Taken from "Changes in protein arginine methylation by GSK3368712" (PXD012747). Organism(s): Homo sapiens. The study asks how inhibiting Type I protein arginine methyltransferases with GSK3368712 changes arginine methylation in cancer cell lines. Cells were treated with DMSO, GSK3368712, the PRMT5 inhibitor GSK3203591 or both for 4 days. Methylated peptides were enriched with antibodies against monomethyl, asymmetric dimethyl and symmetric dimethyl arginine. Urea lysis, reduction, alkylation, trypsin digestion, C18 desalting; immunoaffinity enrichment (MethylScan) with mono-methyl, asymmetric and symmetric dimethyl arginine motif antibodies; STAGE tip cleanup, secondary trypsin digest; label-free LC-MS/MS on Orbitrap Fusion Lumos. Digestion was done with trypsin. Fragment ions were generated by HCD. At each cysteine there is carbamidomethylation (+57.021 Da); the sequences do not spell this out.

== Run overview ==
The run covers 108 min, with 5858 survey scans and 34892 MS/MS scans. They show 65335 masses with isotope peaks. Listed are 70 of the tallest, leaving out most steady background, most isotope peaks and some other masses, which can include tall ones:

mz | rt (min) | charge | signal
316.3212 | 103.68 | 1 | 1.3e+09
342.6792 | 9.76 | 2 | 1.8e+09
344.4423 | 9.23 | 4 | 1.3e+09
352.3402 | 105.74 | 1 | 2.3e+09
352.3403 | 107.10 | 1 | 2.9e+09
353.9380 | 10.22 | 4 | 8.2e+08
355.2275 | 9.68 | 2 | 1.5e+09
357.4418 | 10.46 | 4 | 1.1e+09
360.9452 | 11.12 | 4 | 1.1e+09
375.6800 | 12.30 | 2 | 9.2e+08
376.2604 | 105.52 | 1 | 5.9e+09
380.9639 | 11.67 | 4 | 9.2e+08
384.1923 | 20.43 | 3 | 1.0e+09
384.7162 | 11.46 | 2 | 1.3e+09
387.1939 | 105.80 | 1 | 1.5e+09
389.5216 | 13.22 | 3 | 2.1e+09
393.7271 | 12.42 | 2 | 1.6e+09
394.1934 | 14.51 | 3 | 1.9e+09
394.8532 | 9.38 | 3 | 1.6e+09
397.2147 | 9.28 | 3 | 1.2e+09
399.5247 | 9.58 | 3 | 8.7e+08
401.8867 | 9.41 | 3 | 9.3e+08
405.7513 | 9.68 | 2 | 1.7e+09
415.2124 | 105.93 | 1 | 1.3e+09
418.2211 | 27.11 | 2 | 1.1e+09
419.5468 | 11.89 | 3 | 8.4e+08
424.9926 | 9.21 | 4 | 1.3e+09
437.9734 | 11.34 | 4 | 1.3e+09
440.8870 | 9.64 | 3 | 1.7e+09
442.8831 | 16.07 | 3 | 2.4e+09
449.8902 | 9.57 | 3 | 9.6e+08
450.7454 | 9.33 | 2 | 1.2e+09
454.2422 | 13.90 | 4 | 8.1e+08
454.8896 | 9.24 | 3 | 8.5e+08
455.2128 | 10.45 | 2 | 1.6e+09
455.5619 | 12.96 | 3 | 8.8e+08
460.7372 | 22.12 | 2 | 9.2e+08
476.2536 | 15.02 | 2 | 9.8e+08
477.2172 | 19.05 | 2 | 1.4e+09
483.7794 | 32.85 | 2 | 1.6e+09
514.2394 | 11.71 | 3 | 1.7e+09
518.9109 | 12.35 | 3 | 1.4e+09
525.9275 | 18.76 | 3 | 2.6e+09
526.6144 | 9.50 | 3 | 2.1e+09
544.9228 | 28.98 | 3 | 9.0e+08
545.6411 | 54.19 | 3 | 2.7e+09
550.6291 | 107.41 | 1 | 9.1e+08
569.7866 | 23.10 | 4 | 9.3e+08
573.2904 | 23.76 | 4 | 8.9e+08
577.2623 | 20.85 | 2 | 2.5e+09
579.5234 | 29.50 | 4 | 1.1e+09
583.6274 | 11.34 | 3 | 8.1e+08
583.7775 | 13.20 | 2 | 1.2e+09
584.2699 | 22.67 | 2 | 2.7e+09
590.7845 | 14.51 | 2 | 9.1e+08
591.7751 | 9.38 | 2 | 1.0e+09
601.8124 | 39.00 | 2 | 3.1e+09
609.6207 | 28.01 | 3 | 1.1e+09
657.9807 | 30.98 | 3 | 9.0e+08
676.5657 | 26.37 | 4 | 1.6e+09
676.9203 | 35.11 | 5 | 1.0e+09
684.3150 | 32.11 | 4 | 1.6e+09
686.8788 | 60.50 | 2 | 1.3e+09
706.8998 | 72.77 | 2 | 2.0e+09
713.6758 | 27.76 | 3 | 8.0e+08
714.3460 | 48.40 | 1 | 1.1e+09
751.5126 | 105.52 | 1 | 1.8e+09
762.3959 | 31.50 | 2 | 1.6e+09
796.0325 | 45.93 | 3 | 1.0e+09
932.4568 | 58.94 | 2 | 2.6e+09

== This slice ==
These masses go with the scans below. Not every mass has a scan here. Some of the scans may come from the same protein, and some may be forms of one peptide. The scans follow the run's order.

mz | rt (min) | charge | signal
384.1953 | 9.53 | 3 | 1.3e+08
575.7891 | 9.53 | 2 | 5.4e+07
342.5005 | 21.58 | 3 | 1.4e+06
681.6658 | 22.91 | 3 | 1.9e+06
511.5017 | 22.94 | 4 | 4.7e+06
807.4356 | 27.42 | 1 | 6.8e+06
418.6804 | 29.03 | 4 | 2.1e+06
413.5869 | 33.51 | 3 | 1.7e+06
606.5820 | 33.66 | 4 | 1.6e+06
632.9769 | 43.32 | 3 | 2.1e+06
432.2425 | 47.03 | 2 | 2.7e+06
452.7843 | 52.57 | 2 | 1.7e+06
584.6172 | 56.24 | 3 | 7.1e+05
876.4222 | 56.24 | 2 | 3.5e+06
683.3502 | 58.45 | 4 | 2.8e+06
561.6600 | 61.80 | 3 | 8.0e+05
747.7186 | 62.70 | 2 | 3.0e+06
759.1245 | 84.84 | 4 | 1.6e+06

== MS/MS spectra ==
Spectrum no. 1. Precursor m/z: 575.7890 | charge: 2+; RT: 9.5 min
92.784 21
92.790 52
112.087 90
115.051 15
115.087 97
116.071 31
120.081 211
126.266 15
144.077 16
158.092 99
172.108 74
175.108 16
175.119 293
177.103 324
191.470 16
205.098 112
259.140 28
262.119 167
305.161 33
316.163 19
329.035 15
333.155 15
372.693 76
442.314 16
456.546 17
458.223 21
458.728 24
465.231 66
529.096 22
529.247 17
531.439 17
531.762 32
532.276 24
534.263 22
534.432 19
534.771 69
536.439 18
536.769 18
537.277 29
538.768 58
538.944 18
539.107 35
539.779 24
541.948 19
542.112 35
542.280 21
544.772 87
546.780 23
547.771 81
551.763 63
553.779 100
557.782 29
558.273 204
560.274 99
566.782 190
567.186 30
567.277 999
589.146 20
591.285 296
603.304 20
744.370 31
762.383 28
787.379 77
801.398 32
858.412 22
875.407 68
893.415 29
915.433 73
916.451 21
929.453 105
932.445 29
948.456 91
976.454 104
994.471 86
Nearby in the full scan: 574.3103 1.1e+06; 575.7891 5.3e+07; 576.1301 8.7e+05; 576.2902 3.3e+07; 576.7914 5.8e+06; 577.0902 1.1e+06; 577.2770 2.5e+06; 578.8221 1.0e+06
Top hit: GFGAGR(me)GGSGGTR
Certainty: high, 99%
Close rivals: none
Fragment annotation: p-NH3++ 567.277, a2 177.103, y7 591.285, y1 175.119, imm(F) 120.081, p-H2O++ 566.782, b3 262.119, b2 205.098, y11-NH3 929.453, b12 976.454, y1-NH3 158.092, imm(R-NH3) 112.087, y8-NH3++ 372.693, b11 875.407, y11-NH3++ 465.231, y12-NH3++ 538.768, a4 305.161, y9-NH3 801.398, y8-NH3 744.370, y2-NH3 259.140, y6 534.263, b6-H2O 542.280, y3-NH3 316.163, b4 333.155, internal GG 115.051

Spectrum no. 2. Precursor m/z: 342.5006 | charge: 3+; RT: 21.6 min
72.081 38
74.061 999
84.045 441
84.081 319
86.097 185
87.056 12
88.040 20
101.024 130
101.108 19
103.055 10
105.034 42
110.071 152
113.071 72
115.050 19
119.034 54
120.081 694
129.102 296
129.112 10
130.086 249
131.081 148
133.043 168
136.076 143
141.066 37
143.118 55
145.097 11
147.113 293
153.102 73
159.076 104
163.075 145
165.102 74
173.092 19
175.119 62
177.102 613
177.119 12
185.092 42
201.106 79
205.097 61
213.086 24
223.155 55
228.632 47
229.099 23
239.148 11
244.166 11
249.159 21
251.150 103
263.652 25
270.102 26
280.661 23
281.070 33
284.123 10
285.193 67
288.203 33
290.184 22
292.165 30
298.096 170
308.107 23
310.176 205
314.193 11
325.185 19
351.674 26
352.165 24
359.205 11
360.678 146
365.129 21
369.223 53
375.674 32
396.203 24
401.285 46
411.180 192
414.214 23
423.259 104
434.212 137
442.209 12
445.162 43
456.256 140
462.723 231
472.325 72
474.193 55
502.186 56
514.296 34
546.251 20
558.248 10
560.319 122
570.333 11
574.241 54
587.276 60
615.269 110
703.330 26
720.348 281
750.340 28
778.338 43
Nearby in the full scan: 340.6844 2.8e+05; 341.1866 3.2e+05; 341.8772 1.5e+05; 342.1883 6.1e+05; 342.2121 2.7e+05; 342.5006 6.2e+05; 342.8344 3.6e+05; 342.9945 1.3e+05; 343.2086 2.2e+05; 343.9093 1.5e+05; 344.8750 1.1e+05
Top hit: TGFCHLYK
Certainty: high, 99%
Close rivals: none
Fragment annotation: y1++ 74.061, imm(F) 120.081, internal GF-CO 177.102, imm(K-NH3) 84.081, y1-H2O 129.102, y1 147.113, y5 720.348, y1-NH3 130.086, y7++ 462.723, y2 310.176, internal CHL 411.180, imm(L/I) 86.097, internal CH 298.096, imm(C(cam)) 133.043, imm(H) 110.071, a2 131.081, y5++ 360.678, imm(Y) 136.076, y6++ 434.212, y4 560.319, b2 159.076, y3 423.259, internal HL 251.150, internal GF 205.097, internal GFCH 502.186, internal HL-CO 223.155, internal CHLY 574.241, internal FCH 445.162, b2-H2O 141.066, y2-H2O 292.165, internal CH-CO 270.102, y5-NH3++ 352.165, y4++ 280.661, internal HLY 414.214, internal FC 308.107, internal GFC 365.129, imm(K) 101.108, internal FCHL 558.248

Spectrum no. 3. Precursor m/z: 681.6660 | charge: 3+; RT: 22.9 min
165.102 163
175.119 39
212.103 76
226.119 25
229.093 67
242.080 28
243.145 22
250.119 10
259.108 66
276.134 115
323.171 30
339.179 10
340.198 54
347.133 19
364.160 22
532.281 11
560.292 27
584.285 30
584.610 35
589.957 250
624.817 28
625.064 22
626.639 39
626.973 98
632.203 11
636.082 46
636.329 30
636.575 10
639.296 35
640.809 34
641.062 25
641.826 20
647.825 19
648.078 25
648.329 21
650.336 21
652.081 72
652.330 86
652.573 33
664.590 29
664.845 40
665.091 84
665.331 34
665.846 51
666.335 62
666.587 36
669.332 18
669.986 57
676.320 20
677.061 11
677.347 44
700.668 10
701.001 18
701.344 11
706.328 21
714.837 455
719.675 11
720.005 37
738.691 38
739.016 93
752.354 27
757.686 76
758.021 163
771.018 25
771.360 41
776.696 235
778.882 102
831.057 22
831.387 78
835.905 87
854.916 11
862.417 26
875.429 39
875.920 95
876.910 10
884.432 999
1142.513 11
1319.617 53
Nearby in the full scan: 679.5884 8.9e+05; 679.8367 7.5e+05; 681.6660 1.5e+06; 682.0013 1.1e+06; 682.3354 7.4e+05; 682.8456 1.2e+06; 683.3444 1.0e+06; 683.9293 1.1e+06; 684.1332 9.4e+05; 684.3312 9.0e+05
Top hit: FQPNKPFYTQDR(me)CATR
Certainty: fairly high, 90%
Close rivals: none
Fragment annotation: y11++ 714.837, y14+++ 589.957, y3-H2O++ 165.102, b2 276.134, y12++ 778.882, y13++ 835.905, internal PN 212.103, b2-NH3 259.108, internal PNK 340.198, y5 677.347, y1 175.119, internal QP 226.119, internal NK 243.145, y11-NH3++ 706.328, y5++ 339.179

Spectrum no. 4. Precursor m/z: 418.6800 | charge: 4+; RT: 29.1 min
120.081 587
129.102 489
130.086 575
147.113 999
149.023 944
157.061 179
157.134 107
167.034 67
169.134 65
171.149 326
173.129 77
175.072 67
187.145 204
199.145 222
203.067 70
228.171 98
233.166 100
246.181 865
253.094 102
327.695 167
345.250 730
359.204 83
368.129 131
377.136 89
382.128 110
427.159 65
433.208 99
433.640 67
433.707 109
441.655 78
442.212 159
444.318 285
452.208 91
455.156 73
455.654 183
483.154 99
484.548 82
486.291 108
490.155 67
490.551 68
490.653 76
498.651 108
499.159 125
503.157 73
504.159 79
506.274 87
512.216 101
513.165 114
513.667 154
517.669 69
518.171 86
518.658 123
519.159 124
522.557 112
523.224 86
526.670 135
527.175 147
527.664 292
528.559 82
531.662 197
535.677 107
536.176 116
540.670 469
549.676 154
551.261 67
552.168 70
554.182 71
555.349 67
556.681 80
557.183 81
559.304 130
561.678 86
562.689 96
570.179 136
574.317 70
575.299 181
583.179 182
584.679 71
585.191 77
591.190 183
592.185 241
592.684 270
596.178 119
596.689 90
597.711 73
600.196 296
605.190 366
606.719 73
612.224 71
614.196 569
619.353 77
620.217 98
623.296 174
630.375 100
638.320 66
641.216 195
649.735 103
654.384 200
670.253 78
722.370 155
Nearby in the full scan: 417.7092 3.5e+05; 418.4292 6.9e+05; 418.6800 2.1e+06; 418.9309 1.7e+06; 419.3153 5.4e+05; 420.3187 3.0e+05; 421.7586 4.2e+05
Top hit: none found

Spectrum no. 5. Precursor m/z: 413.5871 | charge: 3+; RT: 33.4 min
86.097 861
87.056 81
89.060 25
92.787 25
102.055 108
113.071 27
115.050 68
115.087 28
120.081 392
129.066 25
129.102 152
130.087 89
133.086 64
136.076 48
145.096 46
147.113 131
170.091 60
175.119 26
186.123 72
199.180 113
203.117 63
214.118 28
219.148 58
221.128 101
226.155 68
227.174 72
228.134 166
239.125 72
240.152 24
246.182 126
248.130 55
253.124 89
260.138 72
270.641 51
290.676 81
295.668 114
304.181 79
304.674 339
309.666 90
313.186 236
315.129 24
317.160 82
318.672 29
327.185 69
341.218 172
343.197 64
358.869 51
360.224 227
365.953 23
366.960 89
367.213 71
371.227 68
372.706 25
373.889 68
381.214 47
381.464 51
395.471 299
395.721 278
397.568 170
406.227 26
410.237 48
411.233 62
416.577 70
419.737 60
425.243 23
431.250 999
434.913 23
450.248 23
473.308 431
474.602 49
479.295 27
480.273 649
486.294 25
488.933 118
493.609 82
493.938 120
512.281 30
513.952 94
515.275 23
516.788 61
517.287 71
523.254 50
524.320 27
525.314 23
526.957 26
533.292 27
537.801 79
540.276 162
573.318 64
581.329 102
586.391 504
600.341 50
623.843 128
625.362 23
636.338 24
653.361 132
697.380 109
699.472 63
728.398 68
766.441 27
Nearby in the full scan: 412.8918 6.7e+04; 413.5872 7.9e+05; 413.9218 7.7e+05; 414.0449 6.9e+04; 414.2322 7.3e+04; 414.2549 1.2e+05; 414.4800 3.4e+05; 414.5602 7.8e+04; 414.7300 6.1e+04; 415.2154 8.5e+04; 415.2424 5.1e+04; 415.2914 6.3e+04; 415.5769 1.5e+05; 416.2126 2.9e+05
Top hit: PKANELLINVK
Certainty: high, 99%
Close rivals: none
Fragment annotation: imm(L/I) 86.097, y5 586.391, y4 473.308, y3 360.224, internal LIN 341.218, b5 540.276, y1-H2O 129.102, b6 653.361, y1 147.113, y2 246.182, imm(E) 102.055, y1-NH3 130.087, imm(N) 87.056, b6++ 327.185, b2 226.155, y3-NH3 343.197, y6 699.472, b4 411.233, b5++ 270.641, b5-NH3 523.254, a5 512.281, b6-NH3++ 318.672, b7 766.441, internal ANE 315.129, b6-NH3 636.338, a6 625.362

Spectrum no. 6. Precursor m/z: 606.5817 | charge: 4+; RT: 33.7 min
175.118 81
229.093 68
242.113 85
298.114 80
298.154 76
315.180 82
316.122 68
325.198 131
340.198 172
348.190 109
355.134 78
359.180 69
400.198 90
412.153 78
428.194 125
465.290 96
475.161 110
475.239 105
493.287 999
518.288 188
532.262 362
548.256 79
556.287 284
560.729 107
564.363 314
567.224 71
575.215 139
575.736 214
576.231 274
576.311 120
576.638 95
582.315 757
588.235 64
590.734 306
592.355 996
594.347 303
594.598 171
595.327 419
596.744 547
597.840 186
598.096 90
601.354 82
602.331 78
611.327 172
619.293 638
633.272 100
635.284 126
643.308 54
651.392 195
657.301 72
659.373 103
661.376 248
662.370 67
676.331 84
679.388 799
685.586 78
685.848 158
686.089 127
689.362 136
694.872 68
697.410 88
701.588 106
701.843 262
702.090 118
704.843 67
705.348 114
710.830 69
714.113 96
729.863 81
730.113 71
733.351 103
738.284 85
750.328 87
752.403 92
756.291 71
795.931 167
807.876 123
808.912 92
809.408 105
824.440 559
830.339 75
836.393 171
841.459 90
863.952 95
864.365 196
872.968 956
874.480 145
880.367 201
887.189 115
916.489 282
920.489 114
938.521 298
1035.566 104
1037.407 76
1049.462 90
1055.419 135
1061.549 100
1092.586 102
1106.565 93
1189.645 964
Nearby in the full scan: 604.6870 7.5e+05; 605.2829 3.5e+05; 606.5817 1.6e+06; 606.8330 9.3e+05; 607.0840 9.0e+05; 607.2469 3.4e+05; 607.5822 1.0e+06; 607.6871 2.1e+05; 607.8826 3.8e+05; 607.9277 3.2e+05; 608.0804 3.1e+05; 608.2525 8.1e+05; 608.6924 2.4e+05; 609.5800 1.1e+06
Top hit: RPAPAVSPGSWKPGPPGSPR(me)PWK
Certainty: high, 98%
Close rivals: none
Fragment annotation: b5 493.287, b6 592.355, y11 1189.645, y16++ 872.968, b7 679.388, y16+++ 582.315, y15++ 824.440, y11++ 595.327, a6 564.363, y8 938.521, internal PGSWK 556.287, y17++ 916.489, b7-H2O 661.376, a7 651.392, y9++ 518.288, y17+++ 611.327, b7++ 340.198, y14++ 795.931, b3 325.198, internal PGSW 428.194, b18+++ 576.311, b10 920.489, y9 1035.566, y12++ 659.373, y10 1092.586, a5 465.290, b18++ 863.952, b11 1106.565, y13++ 752.403, y7 841.459, y5 697.410, internal SPG 242.113, y2-H2O 315.180, p-NH3++++ 602.331, b14++ 694.872, b7-NH3 662.370

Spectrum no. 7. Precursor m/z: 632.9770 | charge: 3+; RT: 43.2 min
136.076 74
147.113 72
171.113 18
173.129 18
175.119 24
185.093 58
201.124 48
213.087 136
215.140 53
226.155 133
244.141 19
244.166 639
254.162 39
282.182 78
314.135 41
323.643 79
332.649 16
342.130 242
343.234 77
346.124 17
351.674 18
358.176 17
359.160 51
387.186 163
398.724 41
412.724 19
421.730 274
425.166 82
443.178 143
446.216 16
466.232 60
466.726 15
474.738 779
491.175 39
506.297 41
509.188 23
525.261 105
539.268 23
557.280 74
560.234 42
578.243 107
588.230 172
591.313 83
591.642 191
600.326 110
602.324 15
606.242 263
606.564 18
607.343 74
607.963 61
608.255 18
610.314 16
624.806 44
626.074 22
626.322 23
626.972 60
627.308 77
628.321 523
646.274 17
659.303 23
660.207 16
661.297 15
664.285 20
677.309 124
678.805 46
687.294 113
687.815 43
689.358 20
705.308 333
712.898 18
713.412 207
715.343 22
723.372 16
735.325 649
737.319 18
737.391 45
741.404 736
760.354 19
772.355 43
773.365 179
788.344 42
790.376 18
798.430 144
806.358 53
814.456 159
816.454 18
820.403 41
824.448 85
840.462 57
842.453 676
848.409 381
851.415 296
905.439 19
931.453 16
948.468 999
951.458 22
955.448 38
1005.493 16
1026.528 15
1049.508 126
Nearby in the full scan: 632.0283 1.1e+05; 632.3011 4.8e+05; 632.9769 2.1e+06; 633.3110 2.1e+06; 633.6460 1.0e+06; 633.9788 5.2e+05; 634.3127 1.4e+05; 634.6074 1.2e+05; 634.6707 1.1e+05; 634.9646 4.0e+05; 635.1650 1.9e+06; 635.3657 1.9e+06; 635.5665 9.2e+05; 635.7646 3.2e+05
Top hit: unidentified

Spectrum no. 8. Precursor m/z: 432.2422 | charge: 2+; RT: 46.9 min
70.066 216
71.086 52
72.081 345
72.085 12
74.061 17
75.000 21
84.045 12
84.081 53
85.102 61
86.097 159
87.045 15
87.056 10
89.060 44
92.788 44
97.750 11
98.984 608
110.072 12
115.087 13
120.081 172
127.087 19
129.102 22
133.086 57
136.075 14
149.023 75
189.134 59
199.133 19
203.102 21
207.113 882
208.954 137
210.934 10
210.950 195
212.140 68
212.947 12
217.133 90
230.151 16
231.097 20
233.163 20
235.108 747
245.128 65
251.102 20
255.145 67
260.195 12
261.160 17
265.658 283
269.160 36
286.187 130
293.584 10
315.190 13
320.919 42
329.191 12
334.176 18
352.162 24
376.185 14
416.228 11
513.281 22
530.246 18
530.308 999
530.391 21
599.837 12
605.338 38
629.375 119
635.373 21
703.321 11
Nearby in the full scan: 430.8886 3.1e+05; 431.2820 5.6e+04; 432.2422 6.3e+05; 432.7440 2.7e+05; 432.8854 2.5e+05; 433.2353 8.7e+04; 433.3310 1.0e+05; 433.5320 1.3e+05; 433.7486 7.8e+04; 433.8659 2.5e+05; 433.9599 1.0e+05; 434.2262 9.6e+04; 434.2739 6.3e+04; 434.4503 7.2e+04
Top hit: SFVPFPR(me)
Certainty: medium, 80%
Close rivals: none
Fragment annotation: y4 530.308, a2 207.113, b2 235.108, imm(V) 72.081, y4++ 265.658, imm(P) 70.066, imm(F) 120.081, y2 286.187, y5 629.375, internal PF-CO 217.133, internal PF 245.128, y1 189.134, y2-NH3 269.160, y4-NH3 513.281, b3 334.176, y5++ 315.190, y3-NH3 416.228

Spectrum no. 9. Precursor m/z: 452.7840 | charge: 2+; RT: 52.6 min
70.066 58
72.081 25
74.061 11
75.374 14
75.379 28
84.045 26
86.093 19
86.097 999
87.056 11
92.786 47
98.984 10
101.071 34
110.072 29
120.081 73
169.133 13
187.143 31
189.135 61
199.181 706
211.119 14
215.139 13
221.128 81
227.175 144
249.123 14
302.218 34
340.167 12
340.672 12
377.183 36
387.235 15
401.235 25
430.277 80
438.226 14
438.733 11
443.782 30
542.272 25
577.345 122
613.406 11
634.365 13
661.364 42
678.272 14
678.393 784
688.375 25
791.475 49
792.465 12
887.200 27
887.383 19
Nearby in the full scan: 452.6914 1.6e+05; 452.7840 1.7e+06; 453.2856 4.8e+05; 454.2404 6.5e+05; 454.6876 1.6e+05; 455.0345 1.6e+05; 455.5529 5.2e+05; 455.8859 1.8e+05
Top hit: LITFQLR(me)
Certainty: high, 99%
Close rivals: none
Fragment annotation: imm(L/I) 86.097, y5 678.393, a2 199.181, b2 227.175, y4 577.345, internal TF-CO 221.128, y3 430.277, imm(F) 120.081, y1 189.135, y6 791.475, y5-NH3 661.364, internal TFQ 377.183, imm(Q) 101.071, y2 302.218, internal IT-CO 187.143, p-H2O++ 443.782, imm(Q-NH3) 84.045, y6-H2O++ 387.235, internal TF 249.123, internal IT 215.139, imm(T) 74.061

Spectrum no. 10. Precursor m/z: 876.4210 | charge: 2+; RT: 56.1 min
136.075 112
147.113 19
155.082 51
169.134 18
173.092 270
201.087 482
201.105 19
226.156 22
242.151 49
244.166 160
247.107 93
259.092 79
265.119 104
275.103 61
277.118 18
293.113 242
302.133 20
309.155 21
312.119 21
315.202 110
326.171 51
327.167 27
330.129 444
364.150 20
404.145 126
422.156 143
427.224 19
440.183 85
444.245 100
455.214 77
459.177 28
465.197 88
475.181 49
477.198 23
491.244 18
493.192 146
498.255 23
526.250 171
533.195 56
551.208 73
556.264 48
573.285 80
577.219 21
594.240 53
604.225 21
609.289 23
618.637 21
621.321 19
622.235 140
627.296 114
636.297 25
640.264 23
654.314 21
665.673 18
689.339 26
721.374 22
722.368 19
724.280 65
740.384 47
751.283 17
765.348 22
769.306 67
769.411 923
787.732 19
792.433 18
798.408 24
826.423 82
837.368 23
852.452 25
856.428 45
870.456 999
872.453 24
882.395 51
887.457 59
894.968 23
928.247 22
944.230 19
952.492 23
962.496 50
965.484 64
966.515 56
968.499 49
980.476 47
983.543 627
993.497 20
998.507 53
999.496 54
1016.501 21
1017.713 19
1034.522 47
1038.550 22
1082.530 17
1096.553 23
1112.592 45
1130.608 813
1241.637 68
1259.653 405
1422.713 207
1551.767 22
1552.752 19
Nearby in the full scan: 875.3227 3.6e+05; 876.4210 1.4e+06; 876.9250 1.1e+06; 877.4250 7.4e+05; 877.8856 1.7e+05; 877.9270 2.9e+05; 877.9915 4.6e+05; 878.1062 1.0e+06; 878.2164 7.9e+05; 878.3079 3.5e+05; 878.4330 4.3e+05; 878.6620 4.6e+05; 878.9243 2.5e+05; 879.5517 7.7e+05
Top hit: AEEYEFLTPVEEAPK
Certainty: high, 99%
Close rivals: none
Fragment annotation: y8 870.456, y7 769.411, y10 1130.608, y9 983.543, b2 201.087, b3 330.129, y11 1259.653, a2 173.092, internal EY 293.113, y12 1422.713, internal PVEEA 526.250, y2 244.166, b4 493.192, internal EEY 422.156, b5 622.235, internal EEY-H2O 404.145, imm(Y) 136.075, y3 315.202, internal EY-CO 265.119, y4 444.245, a4 465.197, internal YEF 440.183, y5 573.285, internal EE 259.092, internal PVEE 455.214, y11-H2O 1241.637, b6 769.306, internal EY-H2O 275.103, y9-NH3 966.515, a5 594.240, internal PVE 326.171, b7 882.395, b4-H2O 475.181, y5-NH3 556.264, y10-H2O 1112.592, y8-H2O 852.452, y13 1551.767, y2-H2O 226.156, b5-H2O 604.225, b3-H2O 312.119, a3 302.133, y1 147.113, y11-H2O++ 621.321, internal EF 277.118

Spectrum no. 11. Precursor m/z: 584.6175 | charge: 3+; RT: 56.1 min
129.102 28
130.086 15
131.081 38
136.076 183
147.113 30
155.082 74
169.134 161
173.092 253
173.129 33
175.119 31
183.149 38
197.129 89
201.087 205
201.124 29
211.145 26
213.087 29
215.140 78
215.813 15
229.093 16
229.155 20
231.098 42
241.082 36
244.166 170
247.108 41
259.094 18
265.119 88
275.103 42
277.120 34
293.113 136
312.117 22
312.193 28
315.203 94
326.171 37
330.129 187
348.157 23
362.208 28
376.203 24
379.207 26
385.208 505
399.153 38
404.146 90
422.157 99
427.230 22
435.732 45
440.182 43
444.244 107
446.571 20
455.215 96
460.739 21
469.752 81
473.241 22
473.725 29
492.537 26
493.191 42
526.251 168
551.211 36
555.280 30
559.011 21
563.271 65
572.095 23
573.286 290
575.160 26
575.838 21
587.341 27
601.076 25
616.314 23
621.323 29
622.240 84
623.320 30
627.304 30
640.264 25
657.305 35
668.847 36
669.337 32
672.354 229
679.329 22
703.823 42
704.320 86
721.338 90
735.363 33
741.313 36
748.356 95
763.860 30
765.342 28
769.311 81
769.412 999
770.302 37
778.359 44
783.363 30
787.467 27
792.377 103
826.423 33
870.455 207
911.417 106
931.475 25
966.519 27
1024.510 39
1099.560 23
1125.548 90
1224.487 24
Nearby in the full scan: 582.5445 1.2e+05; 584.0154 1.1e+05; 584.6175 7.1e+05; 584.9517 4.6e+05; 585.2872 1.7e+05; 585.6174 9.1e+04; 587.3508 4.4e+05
The same neutral mass as scan 10, in a different charge state and at about the same time. Shared peaks include that scan's b6, y1, y2, y3, y4, y5, y7 and y8.
Top hit: AEEYEFLTPVEEAPK
Certainty: high, 99%
Close rivals: none
Fragment annotation: y7 769.412, y7++ 385.208, y5 573.286, a2 173.092, y6 672.354, y8 870.455, b2 201.087, b3 330.129, imm(Y) 136.076, y2 244.166, internal PVEEA 526.251, internal PV-CO 169.134, internal EY 293.113, y4 444.244, internal EEY 422.157, internal PVEE 455.215, y3 315.203, internal EEY-H2O 404.146, internal PV 197.129, internal EY-CO 265.119, b5 622.240, b6 769.311, internal LT 215.140, y8++ 435.732, internal YEF 440.182, internal EE-CO 231.098, b4 493.191, internal EY-H2O 275.103, internal PVE 326.171, a6 741.313, internal EE-H2O 241.082, internal EF 277.120, y5-H2O 555.280, y1 147.113, y11-H2O++ 621.323, internal FLT 362.208, internal LTP 312.193, y1-H2O 129.102, y9-NH3 966.519, y7-H2O++ 376.203, b3-H2O 312.117, internal EE 259.094, y1-NH3 130.086

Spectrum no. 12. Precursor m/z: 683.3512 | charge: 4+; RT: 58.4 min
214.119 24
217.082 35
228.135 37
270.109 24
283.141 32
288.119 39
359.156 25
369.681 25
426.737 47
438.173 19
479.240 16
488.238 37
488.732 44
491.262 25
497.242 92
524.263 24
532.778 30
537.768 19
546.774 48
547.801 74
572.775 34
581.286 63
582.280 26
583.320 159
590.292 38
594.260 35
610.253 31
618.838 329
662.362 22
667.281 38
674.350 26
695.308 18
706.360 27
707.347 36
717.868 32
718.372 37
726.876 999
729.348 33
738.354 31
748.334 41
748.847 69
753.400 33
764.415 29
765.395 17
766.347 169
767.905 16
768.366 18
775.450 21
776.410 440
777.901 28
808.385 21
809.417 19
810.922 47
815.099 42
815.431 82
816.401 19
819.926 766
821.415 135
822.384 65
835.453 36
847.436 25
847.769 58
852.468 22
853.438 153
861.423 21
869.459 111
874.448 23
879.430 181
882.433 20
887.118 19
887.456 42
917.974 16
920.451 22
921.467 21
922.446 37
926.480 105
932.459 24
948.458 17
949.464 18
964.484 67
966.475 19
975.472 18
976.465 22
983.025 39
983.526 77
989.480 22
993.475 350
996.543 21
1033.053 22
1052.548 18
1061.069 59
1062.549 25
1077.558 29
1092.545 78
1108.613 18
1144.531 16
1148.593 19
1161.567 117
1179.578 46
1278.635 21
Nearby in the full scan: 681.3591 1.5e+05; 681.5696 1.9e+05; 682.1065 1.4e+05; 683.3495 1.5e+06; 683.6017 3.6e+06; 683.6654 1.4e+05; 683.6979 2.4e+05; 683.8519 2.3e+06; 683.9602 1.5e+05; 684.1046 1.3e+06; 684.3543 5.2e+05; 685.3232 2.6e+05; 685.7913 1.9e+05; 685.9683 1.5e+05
Top hit: ATDGGAHGVINVSVSEAAIEASTRYVR
Certainty: high, 99%
Close rivals: none
Fragment annotation: y13++ 726.876, y15++ 819.926, y14++ 776.410, b11 993.475, y11++ 618.838, b10 879.430, b9 766.347, y10++ 583.320, y25+++ 853.438, b13-H2O 1161.567, y16++ 869.459, y17++ 926.480, b11++ 497.242, y24+++ isotope 815.431, b12 1092.545, y18++ isotope 983.526, y9++ 547.801, y8-NH3 964.484, b13-H2O++ 581.286, y20++ 1061.069, b12++ 546.774, y7++ 426.737, y15-H2O++ 810.922, b13 1179.578, b11-NH3++ 488.732, y26+++ isotope 887.456, y24+++ 815.099, b9-H2O 748.334, y18++ 983.025, b3 288.119, b13++ 590.292, b8 667.281, b11-H2O++ 488.238, y13-H2O++ isotope 718.372, internal IN 228.135, internal TD 217.082, y21+++ 753.400, y13-H2O++ 717.868, a9 738.354, b7 610.253, y9-NH3 1077.558, y12-H2O++ 674.350, y8++ 491.262, internal SEAA 359.156, internal NV 214.119, b3-H2O 270.109, y7 852.468, b14 1278.635, b10-H2O 861.423, b21-H2O++ 966.475, y26+++ 887.118, b12-H2O++ 537.768, y20-NH3++ 1052.548, b21++ 975.472, y17-NH3++ 917.974

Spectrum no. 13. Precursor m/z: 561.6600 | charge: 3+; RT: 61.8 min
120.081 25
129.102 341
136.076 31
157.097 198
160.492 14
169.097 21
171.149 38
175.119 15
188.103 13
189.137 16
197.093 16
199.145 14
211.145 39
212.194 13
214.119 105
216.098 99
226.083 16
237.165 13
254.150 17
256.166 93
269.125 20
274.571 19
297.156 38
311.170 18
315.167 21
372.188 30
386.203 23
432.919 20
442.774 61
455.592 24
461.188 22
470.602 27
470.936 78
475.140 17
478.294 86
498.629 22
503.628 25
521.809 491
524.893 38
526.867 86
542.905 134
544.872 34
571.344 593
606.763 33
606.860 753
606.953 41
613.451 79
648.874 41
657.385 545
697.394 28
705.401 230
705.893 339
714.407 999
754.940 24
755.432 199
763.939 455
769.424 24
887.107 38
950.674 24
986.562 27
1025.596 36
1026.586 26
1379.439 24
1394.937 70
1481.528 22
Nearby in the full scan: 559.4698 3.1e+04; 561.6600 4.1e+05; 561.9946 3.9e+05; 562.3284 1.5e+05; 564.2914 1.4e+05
Top hit: GVVNTAVSAAVQAVR(me2)GR
Certainty: medium, 80%
Close rivals: none
Fragment annotation: y14++ 714.407, y12++ 606.860, y11++ 571.344, y13++ 657.385, y10++ 521.809, y15++ 763.939, a2 129.102, y14-NH3++ 705.893, y14-H2O++ 705.401, y15-NH3++ 755.432, b2 157.097, internal VN 214.119, internal NT 216.098, b3 256.166, y9++ 478.294, y8++ 442.774, y13-NH3++ 648.874, internal VNT-H2O 297.156, internal VV-CO 171.149, internal VNTA 386.203, internal VNT 315.167, y1 175.119, internal VV 199.145, internal NT-CO 188.103

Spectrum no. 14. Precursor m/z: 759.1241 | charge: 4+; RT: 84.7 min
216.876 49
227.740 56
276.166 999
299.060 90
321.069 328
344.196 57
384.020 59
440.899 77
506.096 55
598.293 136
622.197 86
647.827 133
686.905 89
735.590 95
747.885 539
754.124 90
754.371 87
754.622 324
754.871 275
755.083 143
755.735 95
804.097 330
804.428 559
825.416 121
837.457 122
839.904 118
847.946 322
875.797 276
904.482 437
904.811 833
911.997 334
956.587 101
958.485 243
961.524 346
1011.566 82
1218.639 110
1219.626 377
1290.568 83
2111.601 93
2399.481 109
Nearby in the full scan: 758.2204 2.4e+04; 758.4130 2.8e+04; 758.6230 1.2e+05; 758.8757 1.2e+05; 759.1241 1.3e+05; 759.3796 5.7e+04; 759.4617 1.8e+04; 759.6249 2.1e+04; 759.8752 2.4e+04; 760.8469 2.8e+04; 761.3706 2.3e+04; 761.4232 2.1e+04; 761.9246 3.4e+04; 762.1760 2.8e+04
Top hit: CCSDVFNQVVKSISIVGSYVGNRADTR with an M+2 precursor
Certainty: fairly high, 90%
Close rivals: none
Fragment annotation: y2 276.166, y25+++ isotope 904.811, y15++ 804.428, y14++ 747.885, y25+++ 904.482, y18++ 961.524, y17++ 911.997, y22+++ 804.097, b2 321.069, p-NH3++++ isotope 754.622, y16++ 847.946, p-NH3++++ 2nd isotope 754.871, y21+++ 755.083, y11++ 598.293, y12++ 647.827, p-H2O++++ 754.124, p-NH3++++ 754.371, b5 622.197

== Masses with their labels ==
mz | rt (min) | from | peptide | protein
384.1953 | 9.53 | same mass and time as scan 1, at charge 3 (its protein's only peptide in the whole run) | GFGAGR(me)GGSGGTR | RBMXL1 (rests on one peptide)
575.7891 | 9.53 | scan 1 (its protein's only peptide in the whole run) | GFGAGR(me)GGSGGTR | RBMXL1 (rests on one peptide)
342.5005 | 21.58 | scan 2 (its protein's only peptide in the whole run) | TGFCHLYK | DPP9 (rests on one peptide)
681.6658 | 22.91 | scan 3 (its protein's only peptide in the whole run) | FQPNKPFYTQDR(me)CATR | TUT4 (rests on one peptide)
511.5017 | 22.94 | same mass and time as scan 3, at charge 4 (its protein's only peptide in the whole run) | FQPNKPFYTQDR(me)CATR | TUT4 (rests on one peptide)
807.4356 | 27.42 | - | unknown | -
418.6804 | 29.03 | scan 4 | unknown | -
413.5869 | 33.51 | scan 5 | PKANELLINVK | ADH1 of Saccharomyces cerevisiae, a contaminant
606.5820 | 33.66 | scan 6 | RPAPAVSPGSWKPGPPGSPR(me)PWK | CHAMP1
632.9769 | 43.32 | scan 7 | unknown | -
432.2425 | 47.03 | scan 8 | SFVPFPR(me) (uncertain) | DERPC, if the peptide is right
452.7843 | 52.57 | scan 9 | LITFQLR(me) | TRIM33
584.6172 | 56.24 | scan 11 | AEEYEFLTPVEEAPK | ARHGDIA
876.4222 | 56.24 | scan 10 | AEEYEFLTPVEEAPK | ARHGDIA
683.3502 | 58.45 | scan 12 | ATDGGAHGVINVSVSEAAIEASTRYVR | ADH1 of Saccharomyces cerevisiae, a contaminant
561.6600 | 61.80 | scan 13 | GVVNTAVSAAVQAVR(me2)GR (uncertain) | STRBP, if the peptide is right
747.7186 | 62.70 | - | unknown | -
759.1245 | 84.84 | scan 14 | CCSDVFNQVVKSISIVGSYVGNRADTR with an M+2 precursor | ADH1 of Saccharomyces cerevisiae, a contaminant

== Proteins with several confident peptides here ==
- Scans 5, 12 and 14: 3 peptides of Alcohol dehydrogenase 1 (ADH1, P00330, Saccharomyces cerevisiae), a common contaminant. These scans cover residues 29-39, 235-261 and 277-303 of its 348 residues.